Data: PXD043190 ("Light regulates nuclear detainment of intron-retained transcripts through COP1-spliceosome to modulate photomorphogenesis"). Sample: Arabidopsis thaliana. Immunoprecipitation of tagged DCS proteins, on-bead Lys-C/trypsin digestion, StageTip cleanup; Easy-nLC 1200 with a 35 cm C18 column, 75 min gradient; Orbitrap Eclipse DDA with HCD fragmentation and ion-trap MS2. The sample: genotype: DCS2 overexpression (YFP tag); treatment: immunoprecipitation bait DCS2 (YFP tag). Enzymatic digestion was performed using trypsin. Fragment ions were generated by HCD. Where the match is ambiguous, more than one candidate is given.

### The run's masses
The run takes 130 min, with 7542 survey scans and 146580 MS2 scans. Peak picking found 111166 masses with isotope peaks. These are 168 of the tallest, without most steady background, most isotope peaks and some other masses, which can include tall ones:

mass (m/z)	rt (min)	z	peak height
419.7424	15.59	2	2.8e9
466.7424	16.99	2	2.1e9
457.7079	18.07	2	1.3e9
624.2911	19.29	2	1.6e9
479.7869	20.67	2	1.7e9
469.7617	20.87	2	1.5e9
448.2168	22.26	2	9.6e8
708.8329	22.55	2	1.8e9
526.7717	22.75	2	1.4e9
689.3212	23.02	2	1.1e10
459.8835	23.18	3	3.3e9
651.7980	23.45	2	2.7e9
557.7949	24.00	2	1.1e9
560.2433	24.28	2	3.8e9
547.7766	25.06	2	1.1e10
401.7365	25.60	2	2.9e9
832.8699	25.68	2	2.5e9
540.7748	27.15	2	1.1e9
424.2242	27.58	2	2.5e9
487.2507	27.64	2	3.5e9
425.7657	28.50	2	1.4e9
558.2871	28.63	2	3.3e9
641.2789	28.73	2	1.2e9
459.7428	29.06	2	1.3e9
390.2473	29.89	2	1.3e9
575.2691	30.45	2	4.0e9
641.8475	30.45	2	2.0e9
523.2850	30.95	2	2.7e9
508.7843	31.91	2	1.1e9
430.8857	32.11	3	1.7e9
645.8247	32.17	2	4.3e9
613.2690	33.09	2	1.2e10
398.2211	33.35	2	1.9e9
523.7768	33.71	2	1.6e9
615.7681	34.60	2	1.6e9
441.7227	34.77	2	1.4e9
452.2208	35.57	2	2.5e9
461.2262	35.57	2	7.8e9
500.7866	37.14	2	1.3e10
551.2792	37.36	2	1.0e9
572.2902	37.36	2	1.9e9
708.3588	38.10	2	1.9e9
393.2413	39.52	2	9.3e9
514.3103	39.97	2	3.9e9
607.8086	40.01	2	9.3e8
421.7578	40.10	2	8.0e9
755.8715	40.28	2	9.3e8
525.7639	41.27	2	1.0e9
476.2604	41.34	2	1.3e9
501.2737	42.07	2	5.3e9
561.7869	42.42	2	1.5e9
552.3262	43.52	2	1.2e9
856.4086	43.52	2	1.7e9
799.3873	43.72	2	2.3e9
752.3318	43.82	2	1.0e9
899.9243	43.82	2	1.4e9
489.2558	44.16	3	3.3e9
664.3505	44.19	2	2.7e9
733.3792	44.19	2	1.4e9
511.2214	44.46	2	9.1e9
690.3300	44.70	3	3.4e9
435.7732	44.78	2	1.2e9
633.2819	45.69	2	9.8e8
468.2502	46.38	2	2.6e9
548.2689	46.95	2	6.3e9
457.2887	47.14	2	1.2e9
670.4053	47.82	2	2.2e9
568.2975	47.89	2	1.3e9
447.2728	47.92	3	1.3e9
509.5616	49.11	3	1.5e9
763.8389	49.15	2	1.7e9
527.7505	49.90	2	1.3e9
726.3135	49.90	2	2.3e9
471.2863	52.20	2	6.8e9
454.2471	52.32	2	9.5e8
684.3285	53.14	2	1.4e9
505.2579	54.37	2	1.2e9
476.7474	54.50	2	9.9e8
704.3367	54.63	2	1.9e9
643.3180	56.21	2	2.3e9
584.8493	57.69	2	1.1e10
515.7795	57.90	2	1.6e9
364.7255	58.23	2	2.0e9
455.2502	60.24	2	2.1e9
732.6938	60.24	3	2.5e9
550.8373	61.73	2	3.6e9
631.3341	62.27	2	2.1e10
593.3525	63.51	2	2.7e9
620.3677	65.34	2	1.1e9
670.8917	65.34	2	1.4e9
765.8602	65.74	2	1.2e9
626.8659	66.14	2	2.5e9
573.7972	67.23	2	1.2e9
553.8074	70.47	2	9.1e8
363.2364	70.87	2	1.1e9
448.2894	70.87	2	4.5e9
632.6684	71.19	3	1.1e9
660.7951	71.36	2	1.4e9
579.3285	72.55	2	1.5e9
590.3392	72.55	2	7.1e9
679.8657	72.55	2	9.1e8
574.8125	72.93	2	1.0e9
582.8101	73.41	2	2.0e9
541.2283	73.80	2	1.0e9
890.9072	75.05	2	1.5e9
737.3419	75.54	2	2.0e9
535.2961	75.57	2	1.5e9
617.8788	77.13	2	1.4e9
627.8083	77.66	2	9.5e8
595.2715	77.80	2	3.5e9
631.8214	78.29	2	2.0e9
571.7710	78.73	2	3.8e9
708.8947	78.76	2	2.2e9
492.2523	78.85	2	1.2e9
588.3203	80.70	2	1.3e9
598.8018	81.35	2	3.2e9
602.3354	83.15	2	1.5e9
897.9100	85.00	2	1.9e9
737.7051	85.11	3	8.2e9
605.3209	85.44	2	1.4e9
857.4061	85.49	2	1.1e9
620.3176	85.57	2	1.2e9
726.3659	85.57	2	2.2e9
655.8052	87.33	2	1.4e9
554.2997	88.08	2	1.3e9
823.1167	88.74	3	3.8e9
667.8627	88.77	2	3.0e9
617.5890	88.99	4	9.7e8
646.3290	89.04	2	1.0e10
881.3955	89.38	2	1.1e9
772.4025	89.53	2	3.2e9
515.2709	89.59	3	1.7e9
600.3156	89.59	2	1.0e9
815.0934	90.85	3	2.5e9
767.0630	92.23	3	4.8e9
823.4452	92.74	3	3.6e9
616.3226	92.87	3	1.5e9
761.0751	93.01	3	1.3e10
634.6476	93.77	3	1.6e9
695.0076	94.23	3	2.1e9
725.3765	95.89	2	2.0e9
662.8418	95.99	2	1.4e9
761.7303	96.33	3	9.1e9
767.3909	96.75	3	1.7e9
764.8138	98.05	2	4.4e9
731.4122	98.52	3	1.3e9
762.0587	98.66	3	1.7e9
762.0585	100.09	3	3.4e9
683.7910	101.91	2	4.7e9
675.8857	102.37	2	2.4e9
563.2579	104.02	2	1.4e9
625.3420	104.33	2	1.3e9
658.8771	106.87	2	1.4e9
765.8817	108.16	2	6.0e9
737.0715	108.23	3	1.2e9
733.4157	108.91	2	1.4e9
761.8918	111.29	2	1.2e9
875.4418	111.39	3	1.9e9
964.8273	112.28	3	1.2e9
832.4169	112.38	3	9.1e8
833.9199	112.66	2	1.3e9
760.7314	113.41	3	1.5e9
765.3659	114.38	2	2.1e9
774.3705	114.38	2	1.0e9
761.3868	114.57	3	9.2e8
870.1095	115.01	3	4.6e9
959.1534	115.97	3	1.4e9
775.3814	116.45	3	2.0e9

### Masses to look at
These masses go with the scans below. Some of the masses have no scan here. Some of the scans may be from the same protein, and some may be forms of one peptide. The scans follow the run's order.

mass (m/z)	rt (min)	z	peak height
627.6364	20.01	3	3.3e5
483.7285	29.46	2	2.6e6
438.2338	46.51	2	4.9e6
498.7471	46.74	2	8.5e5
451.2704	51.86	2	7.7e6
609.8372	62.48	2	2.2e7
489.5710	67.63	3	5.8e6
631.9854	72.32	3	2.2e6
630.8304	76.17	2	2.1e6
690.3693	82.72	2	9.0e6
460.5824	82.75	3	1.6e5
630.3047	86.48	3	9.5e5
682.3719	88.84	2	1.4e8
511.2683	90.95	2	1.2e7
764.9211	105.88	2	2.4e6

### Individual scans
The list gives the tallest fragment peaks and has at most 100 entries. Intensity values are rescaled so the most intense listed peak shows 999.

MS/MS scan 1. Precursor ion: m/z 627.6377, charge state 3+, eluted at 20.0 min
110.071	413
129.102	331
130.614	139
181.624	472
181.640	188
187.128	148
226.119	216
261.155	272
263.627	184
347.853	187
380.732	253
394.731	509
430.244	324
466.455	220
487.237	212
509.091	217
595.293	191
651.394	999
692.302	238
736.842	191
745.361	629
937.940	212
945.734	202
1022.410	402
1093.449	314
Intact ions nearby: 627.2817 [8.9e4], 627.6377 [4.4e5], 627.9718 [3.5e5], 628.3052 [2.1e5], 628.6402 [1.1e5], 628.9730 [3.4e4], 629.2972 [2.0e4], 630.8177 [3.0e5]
Peptide call: RVPLGQHASQDGQDMNK (90%)
Source protein: Callose synthase 10 (CALS10, Q9SJM0)
Interpreted peaks: 110.071 [imm. H], 129.102 [y1-H2O], 261.155 [y2], 394.731 [b7^2], 430.244 [b8^2], 651.394 [b6], 692.302 [y6], 736.842 [b14-NH3^2], 745.361 [b14^2], 1022.410 [y9], 1093.449 [y10]

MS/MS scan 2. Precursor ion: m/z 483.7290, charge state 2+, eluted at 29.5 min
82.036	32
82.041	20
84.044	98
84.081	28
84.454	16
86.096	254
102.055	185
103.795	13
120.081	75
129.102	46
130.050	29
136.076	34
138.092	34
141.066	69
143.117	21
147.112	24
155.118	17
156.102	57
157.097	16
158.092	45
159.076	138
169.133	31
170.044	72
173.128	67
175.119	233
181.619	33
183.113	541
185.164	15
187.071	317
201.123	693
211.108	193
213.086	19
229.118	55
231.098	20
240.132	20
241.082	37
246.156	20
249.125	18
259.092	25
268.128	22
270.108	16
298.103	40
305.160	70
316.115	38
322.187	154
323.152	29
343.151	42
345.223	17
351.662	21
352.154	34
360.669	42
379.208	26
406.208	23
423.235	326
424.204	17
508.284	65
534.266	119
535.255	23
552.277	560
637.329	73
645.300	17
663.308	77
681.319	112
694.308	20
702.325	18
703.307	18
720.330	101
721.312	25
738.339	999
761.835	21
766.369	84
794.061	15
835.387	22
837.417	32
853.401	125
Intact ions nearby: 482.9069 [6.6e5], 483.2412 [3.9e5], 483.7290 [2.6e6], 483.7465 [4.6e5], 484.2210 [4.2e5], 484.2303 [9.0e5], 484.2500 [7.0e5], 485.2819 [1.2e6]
Peptide call: EVGEETFR (99%)
Source protein: Threonine dehydratase biosynthetic, chloroplastic (OMR1, Q9ZSS6)
Interpreted peaks: 84.044 [imm. E-H2O], 102.055 [a1], 120.081 [imm. F], 129.102 [internal VG-CO], 157.097 [internal VG], 158.092 [y1-NH3], 159.076 [internal GE-CO], 175.119 [y1], 187.071 [internal GE], 201.123 [a2], 211.108 [b2-H2O], 213.086 [internal ET-H2O], 229.118 [b2], 231.098 [internal ET], 241.082 [internal EE-H2O], 249.125 [internal TF], 259.092 [internal EE], 268.128 [b3-H2O], 298.103 [internal GEE-H2O], 305.160 [y2-NH3], 316.115 [internal GEE], 322.187 [y2], 360.669 [y6-H2O^2], 406.208 [y3-NH3], 423.235 [y3], 534.266 [y4-H2O], 535.255 [y4-NH3], 552.277 [y4], 663.308 [y5-H2O], 681.319 [y5], 720.330 [y6-H2O], 721.312 [y6-NH3], 738.339 [y6], 837.417 [y7]

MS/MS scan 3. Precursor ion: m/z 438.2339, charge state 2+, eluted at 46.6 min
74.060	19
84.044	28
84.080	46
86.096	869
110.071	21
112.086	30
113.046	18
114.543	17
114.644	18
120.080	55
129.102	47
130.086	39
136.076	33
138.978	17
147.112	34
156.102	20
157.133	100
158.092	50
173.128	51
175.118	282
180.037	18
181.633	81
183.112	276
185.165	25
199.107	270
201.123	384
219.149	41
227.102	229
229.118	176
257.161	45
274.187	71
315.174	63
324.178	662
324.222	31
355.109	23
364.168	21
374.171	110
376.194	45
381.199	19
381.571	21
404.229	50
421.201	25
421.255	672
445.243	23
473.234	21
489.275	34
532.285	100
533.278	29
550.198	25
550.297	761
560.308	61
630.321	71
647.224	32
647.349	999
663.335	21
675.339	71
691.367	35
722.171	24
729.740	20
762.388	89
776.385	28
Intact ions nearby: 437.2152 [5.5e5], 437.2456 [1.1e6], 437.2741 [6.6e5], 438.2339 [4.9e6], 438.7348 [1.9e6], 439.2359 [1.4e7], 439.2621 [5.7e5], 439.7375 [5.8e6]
Peptide call: LDPEFVR (99%)
Source protein: Phosphomethylpyrimidine synthase, chloroplastic (THIC, O82392)
Interpreted peaks: 84.044 [imm. E-H2O], 86.096 [imm. L/I], 112.086 [imm. R-NH3], 120.080 [imm. F], 158.092 [y1-NH3], 175.118 [y1], 199.107 [internal PE-CO], 201.123 [a2], 227.102 [internal PE], 229.118 [b2], 257.161 [y2-NH3], 274.187 [y2], 315.174 [y5-H2O^2], 324.178 [y5^2], 374.171 [internal PEF], 404.229 [y3-NH3], 421.255 [y3], 532.285 [y4-H2O], 550.297 [y4], 630.321 [y5-NH3], 647.349 [y5]

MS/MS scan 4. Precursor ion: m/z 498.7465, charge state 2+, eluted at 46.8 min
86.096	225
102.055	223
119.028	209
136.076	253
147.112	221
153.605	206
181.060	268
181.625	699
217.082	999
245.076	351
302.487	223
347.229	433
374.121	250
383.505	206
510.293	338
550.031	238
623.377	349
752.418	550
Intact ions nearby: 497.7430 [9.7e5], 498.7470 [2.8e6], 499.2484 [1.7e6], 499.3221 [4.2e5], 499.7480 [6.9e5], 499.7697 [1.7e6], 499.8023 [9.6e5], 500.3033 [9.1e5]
Peptide call: DEEIYSIK (99%)
Source protein: Callose synthase 10 (CALS10, Q9SJM0)
Interpreted peaks: 86.096 [imm. L/I], 102.055 [imm. E], 136.076 [imm. Y], 147.112 [y1], 217.082 [a2], 245.076 [b2], 347.229 [y3], 374.121 [b3], 510.293 [y4], 623.377 [y5], 752.418 [y6]

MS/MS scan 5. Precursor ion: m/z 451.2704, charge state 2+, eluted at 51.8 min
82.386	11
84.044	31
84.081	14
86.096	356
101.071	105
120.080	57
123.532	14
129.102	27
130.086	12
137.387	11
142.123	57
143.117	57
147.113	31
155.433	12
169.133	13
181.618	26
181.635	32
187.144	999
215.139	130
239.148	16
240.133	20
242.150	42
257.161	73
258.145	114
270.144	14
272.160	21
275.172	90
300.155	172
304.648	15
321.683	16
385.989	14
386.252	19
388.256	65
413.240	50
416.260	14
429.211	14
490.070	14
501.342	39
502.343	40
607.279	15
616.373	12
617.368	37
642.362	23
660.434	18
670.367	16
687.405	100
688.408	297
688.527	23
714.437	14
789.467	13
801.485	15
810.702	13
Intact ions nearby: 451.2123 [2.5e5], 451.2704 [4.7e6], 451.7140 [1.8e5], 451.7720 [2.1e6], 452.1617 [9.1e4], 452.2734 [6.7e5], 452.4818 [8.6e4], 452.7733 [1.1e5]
Peptide call: TIADIIQK (99%)
Source protein: UDP-glycosyltransferase 74F2 (UGT74F2, O22822)
Interpreted peaks: 84.044 [imm. Q-NH3], 84.081 [imm. K-NH3], 86.096 [imm. L/I], 101.071 [imm. Q], 129.102 [y1-H2O], 130.086 [y1-NH3], 147.113 [y1], 187.144 [a2], 215.139 [b2], 242.150 [internal IQ], 257.161 [y2-H2O], 258.145 [y2-NH3], 275.172 [y2], 300.155 [internal IAD], 388.256 [y3], 413.240 [internal IADI], 501.342 [y4], 616.373 [y5], 687.405 [y6]

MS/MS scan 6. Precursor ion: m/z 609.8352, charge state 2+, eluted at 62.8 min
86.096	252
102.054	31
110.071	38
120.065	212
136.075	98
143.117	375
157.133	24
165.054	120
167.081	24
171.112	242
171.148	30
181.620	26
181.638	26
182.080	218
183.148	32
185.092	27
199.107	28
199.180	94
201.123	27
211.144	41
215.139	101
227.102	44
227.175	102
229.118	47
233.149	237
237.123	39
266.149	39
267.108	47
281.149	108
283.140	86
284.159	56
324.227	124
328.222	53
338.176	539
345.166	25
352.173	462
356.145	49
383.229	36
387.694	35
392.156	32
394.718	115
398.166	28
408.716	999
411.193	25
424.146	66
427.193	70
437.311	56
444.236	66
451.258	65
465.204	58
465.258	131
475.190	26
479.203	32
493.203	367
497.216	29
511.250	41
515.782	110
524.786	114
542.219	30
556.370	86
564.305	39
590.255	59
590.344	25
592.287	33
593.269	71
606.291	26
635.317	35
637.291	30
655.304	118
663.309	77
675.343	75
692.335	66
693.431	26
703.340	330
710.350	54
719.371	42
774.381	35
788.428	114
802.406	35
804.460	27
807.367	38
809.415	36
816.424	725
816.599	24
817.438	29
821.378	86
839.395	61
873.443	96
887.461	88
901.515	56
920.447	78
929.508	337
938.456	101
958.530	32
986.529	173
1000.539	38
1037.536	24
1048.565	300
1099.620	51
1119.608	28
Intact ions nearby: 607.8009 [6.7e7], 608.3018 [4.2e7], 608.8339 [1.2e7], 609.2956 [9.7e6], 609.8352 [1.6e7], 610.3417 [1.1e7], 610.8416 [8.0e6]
Peptide call: VAPEEHPILLT (90%)
Source protein: Actin-1 (ACT1, P0CJ46)
Interpreted peaks: 86.096 [imm. L/I], 102.054 [y1-H2O], 110.071 [imm. H], 120.065 [y1], 143.117 [a2], 171.112 [b2], 215.139 [y2-H2O], 233.149 [y2], 324.227 [internal PIL], 328.222 [y3-H2O], 356.145 [internal PEE], 437.311 [internal PILL], 493.203 [internal PEEH], 515.782 [y9-H2O^2], 524.786 [y9^2], 556.370 [y5], 590.255 [internal PEEHP], 635.317 [a6], 663.309 [b6], 693.431 [y6], 703.340 [internal PEEHPI], 804.460 [y7-H2O], 873.443 [b8], 958.530 [a9], 986.529 [b9], 1048.565 [y9], 1099.620 [b10], 1119.608 [y10]

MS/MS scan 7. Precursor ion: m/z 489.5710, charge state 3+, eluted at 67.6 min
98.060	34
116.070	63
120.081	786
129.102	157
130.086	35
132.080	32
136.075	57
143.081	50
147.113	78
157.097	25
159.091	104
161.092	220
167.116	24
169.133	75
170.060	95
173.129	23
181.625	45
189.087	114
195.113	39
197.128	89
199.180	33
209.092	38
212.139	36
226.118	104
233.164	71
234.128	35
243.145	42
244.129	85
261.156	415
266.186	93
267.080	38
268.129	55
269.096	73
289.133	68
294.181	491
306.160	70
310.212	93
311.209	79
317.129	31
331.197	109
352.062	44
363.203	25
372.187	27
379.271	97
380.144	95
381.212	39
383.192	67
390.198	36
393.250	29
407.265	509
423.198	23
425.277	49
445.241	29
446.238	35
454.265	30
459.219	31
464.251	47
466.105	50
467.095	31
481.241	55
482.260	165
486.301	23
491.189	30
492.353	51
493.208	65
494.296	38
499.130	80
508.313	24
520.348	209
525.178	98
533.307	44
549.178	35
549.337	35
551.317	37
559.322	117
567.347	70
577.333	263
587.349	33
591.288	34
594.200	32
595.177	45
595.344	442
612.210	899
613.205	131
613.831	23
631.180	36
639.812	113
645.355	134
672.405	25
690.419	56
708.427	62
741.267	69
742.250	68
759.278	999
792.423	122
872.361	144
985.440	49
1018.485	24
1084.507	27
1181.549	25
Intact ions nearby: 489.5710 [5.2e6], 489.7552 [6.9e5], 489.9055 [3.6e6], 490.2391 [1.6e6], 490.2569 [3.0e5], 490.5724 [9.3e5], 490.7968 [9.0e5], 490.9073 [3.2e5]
Peptide call: VPPSTLLEEHTDE (98%)
Source protein: DUF21 domain-containing protein At4g14240 (CBSDUF1, Q67XQ0)
Interpreted peaks: 169.133 [a2], 197.128 [b2], 266.186 [a3], 294.181 [b3], 363.203 [b4-H2O], 380.144 [y6^2], 381.212 [b4], 383.192 [internal PPST], 454.265 [a5], 464.251 [b5-H2O], 482.260 [b5], 567.347 [a6], 577.333 [b6-H2O], 595.344 [b6], 690.419 [b7-H2O], 708.427 [b7], 741.267 [y6-H2O], 759.278 [y6], 872.361 [y7], 985.440 [y8]

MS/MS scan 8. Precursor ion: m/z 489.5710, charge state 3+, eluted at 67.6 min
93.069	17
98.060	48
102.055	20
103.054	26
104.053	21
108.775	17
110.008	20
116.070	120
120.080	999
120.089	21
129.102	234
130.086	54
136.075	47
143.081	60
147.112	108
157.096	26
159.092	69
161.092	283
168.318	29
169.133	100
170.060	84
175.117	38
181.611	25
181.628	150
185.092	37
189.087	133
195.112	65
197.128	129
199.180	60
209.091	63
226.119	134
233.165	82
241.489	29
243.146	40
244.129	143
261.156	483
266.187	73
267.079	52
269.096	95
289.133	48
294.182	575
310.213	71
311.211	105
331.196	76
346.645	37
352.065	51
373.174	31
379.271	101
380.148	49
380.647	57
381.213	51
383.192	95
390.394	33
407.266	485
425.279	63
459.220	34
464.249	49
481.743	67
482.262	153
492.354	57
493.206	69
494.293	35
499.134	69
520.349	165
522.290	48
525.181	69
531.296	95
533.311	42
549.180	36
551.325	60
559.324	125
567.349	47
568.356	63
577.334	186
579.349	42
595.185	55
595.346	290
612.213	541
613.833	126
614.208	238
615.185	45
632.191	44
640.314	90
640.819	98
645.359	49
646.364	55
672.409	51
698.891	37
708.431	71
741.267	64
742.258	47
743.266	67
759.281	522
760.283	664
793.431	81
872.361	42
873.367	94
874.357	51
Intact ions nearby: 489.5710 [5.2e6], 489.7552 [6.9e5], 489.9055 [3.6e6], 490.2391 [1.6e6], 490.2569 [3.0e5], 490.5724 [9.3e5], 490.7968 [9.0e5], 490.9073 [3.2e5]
The same precursor as scan 7 and at about the same time. Recurring here: that scan's b3, b4, b5, b6, b7, y6, y6^2 and y7.
Peptide call: VPPSTLLEEHTDE (99%)
Source protein: DUF21 domain-containing protein At4g14240 (CBSDUF1, Q67XQ0)
Interpreted peaks: 102.055 [imm. E], 169.133 [a2], 197.128 [b2], 266.187 [a3], 294.182 [b3], 380.148 [y6^2], 381.213 [b4], 383.192 [internal PPST], 464.249 [b5-H2O], 482.262 [b5], 567.349 [a6], 577.334 [b6-H2O], 595.346 [b6], 708.431 [b7], 741.267 [y6-H2O], 759.281 [y6], 872.361 [y7]

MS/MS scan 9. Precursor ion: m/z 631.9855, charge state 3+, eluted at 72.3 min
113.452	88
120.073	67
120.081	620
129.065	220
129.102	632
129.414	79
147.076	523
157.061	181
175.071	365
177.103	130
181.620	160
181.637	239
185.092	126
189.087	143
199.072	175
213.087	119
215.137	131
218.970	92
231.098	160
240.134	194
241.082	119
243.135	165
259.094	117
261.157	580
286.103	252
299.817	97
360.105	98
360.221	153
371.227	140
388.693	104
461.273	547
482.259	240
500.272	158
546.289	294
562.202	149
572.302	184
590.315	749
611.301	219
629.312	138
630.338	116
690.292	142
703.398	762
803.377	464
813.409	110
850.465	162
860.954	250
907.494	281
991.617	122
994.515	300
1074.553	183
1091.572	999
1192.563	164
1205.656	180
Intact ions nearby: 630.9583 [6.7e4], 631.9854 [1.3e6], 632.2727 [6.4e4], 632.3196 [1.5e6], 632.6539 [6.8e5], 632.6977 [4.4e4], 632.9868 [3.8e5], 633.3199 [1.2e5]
Peptide call: SSEEEKLPSGFLETVNK (99%)
Source protein: UDP-glycosyltransferase 74F2 (UGT74F2, O22822)
Interpreted peaks: 120.081 [imm. F], 129.102 [y1-H2O], 147.076 [a2], 157.061 [b2-H2O], 175.071 [b2], 185.092 [internal PS], 213.087 [internal ET-H2O], 215.137 [internal LE-CO], 231.098 [internal ET], 241.082 [internal EE-H2O], 243.135 [internal LE], 259.094 [internal EE], 261.157 [y2], 286.103 [b3-H2O], 360.221 [y3], 371.227 [internal EKL], 461.273 [y4], 500.272 [internal EEKL], 546.289 [y10^2], 562.202 [b5], 572.302 [y5-H2O], 590.315 [y5], 690.292 [b6], 703.398 [y6], 803.377 [b7], 850.465 [y7], 907.494 [y8], 994.515 [y9], 1074.553 [y10-NH3], 1091.572 [y10]

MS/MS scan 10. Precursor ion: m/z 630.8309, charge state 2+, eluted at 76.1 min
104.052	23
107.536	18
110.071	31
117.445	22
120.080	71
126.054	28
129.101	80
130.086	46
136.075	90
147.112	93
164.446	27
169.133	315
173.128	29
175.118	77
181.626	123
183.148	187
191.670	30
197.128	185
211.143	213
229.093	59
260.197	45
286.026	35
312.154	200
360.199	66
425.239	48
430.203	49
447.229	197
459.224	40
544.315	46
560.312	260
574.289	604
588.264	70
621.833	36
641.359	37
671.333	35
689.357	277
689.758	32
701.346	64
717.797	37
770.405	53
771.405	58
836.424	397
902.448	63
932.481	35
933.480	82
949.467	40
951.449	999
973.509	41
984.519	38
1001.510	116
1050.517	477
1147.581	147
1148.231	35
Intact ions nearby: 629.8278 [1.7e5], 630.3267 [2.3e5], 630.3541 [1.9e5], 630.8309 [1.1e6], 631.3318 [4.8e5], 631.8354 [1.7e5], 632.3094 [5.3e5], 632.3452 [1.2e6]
Peptide call: LPVDFEISGQR (99%)
Source protein: Callose synthase 10 (CALS10, Q9SJM0)
Interpreted peaks: 120.080 [imm. F], 169.133 [internal PV-CO], 175.118 [y1], 183.148 [a2], 197.128 [internal PV], 211.143 [b2], 312.154 [internal PVD], 360.199 [y3], 425.239 [b4], 430.203 [y4-NH3], 447.229 [y4], 459.224 [internal PVDF], 560.312 [y5], 574.289 [y10^2], 588.264 [internal PVDFE], 689.357 [y6], 701.346 [b6], 836.424 [y7], 951.449 [y8], 1050.517 [y9]

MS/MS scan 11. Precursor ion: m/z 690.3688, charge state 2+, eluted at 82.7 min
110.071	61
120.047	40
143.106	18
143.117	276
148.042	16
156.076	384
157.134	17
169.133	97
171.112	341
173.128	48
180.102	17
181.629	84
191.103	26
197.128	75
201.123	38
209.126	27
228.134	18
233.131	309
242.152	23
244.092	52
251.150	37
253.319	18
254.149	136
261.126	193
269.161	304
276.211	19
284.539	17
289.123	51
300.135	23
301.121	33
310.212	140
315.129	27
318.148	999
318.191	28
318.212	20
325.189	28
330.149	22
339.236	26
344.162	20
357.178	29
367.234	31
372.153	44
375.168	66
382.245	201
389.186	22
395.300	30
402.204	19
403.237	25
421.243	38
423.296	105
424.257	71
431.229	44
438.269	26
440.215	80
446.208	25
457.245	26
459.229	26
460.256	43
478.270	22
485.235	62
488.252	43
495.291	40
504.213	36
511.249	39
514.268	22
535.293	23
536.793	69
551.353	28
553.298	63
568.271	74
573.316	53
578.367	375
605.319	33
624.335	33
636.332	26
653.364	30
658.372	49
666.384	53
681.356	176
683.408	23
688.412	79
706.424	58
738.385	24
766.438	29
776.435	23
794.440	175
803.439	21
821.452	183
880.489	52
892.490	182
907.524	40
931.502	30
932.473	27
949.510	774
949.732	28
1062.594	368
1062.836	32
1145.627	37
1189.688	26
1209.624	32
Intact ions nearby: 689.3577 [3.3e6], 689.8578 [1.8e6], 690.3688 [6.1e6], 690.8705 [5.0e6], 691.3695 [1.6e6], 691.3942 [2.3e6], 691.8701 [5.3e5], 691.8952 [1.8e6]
Peptide call: GLM(+15.99)LGVEFVKDR (85%)
Source protein: Alanine--glyoxylate aminotransferase 2 homolog 3, mitochondrial (At3g08860, Q9SR86)
Interpreted peaks: 143.117 [a2], 171.112 [b2], 254.149 [b3-CH4SO], 300.135 [b3-H2O], 318.148 [b3], 367.234 [b4-CH4SO], 403.237 [a4], 424.257 [b5-CH4SO], 431.229 [b4], 460.256 [a5], 488.252 [b5], 536.793 [b10-H2O^2], 573.316 [y10-CH4SO^2], 605.319 [y10^2], 658.372 [prec-CH4SO^2], 892.490 [y7], 931.502 [y8-H2O], 932.473 [y8-NH3], 949.510 [y8], 1062.594 [y9], 1145.627 [y10-CH4SO], 1209.624 [y10]

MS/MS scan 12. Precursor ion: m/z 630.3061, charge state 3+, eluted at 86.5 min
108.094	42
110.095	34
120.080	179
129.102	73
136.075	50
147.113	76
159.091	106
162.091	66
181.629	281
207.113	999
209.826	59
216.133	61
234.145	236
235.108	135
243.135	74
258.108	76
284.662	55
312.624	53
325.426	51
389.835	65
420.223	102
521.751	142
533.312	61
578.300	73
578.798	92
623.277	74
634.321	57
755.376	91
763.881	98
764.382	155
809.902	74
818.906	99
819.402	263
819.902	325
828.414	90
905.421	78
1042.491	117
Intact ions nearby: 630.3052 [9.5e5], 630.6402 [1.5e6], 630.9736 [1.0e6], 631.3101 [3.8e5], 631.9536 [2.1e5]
Peptide call: SFQELELHENELWSK (99%)
Source protein: UDP-glycosyltransferase 74F2 (UGT74F2, O22822)
Interpreted peaks: 120.080 [imm. F], 129.102 [y1-H2O], 147.113 [y1], 159.091 [imm. W], 207.113 [a2], 216.133 [y2-H2O], 234.145 [y2], 235.108 [b2], 243.135 [internal EL], 258.108 [internal QE], 420.223 [y3], 521.751 [y8^2], 533.312 [y4], 578.300 [y9^2], 578.798 [y9^2 13C], 755.376 [y12-NH3^2], 763.881 [y12^2], 764.382 [y12^2 13C], 818.906 [y13-H2O^2], 819.402 [y13-NH3^2], 819.902 [y13-NH3^2 13C], 1042.491 [y8]

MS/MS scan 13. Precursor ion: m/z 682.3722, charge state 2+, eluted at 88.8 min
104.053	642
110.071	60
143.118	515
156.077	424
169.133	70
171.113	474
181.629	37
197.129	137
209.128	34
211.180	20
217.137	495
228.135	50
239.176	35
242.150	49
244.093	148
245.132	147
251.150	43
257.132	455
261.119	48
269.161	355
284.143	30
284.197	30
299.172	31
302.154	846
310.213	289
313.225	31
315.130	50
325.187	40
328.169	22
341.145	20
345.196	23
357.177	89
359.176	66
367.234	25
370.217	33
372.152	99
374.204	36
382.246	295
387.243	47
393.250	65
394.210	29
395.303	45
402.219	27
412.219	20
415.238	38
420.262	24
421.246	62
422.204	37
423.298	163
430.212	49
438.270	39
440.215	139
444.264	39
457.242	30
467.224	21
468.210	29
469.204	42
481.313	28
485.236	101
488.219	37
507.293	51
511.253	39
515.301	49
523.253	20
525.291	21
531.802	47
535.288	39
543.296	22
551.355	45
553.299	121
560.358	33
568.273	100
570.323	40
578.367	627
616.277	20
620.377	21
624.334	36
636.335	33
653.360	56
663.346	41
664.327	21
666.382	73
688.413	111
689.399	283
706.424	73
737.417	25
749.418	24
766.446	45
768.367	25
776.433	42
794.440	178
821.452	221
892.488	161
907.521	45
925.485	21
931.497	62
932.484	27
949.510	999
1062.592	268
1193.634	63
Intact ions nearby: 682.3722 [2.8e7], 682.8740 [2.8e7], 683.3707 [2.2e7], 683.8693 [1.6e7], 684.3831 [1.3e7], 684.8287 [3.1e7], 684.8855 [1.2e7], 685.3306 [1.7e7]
Compared with scan 11, the neutral mass is about 15.99 Da lighter. Shared peaks include that scan's b2, y7, y8 and y9. Shifted by that mass: that scan's b3 to 302.154, b4 to 415.238, y10 to 1193.634.
Peptide call: GLMLGVEFVKDR (85%)
Source protein: Alanine--glyoxylate aminotransferase 2 homolog 3, mitochondrial (At3g08860, Q9SR86)
Interpreted peaks: 104.053 [imm. M], 143.118 [a2], 171.113 [b2], 284.143 [b3-H2O], 302.154 [b3], 387.243 [a4], 415.238 [b4], 531.802 [y9^2], 892.488 [y7], 931.497 [y8-H2O], 932.484 [y8-NH3], 949.510 [y8], 1062.592 [y9], 1193.634 [y10]

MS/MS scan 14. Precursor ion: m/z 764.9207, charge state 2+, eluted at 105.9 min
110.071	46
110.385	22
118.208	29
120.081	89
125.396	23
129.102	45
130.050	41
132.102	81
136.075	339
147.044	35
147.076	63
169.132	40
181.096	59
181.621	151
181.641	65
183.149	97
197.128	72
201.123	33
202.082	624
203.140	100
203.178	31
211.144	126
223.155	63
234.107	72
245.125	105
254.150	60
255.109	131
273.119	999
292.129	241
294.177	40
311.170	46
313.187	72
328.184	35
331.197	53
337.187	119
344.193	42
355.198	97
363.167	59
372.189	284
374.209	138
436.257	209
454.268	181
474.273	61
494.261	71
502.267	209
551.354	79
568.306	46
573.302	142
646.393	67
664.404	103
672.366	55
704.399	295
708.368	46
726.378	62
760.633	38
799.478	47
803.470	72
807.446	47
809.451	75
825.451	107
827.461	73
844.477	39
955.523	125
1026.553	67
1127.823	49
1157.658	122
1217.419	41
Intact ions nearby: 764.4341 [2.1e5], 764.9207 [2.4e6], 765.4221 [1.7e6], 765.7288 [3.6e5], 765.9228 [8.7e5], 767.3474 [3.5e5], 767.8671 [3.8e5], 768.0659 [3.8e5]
Peptide call: NSAVPVGTVPIYQAL (99%)
Source protein: Phosphomethylpyrimidine synthase, chloroplastic (THIC, O82392)
Interpreted peaks: 132.102 [y1], 136.075 [imm. Y], 169.132 [internal VP-CO], 183.149 [internal PI-CO], 197.128 [internal VP], 201.123 [internal TV], 202.082 [b2], 203.140 [y2], 211.144 [internal PI], 245.125 [a3], 254.150 [internal PVG], 255.109 [b3-H2O], 273.119 [b3], 292.129 [internal YQ], 313.187 [y3-H2O], 331.197 [y3], 344.193 [a4], 355.198 [internal SAVP], 363.167 [internal YQA], 372.189 [b4], 374.209 [internal PIY], 454.268 [internal PVGTV], 494.261 [y4], 502.267 [internal PIYQ], 568.306 [b6], 573.302 [internal PIYQA], 704.399 [y6], 708.368 [b8-H2O], 726.378 [b8], 803.470 [y7], 807.446 [b9-H2O], 825.451 [b9], 1157.658 [y11]

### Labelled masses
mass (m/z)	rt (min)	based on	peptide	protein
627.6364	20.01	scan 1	RVPLGQHASQDGQDMNK	CALS10
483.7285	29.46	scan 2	EVGEETFR	OMR1
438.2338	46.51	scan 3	LDPEFVR	THIC
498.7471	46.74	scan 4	DEEIYSIK	CALS10
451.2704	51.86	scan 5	TIADIIQK	UGT74F2
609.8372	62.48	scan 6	VAPEEHPILLT	ACT1
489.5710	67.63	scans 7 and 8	VPPSTLLEEHTDE	CBSDUF1
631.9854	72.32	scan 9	SSEEEKLPSGFLETVNK	UGT74F2
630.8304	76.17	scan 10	LPVDFEISGQR	CALS10
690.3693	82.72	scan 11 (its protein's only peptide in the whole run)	GLM(+15.99)LGVEFVKDR	At3g08860 (rests on one peptide)
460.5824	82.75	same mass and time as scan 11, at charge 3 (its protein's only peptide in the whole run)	GLM(+15.99)LGVEFVKDR	At3g08860 (rests on one peptide)
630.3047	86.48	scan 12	SFQELELHENELWSK	UGT74F2
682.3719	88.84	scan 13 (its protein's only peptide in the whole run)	GLMLGVEFVKDR	At3g08860 (rests on one peptide)
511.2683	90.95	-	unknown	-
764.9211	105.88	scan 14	NSAVPVGTVPIYQAL	THIC

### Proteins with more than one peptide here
- Scans 1, 4 and 10: 3 peptides of Callose synthase 10 (CALS10, Q9SJM0). These scans cover residues 249-259, 782-798 and 1262-1269 of its 1904 residues.
- Scans 3 and 14: 2 peptides of Phosphomethylpyrimidine synthase, chloroplastic (THIC, O82392). These scans cover residues 187-193 and 275-289 of its 644 residues.
- Scans 5, 9 and 12: 3 peptides of UDP-glycosyltransferase 74F2 (UGT74F2, O22822). These scans cover residues 90-97, 201-215 and 300-316 of its 449 residues.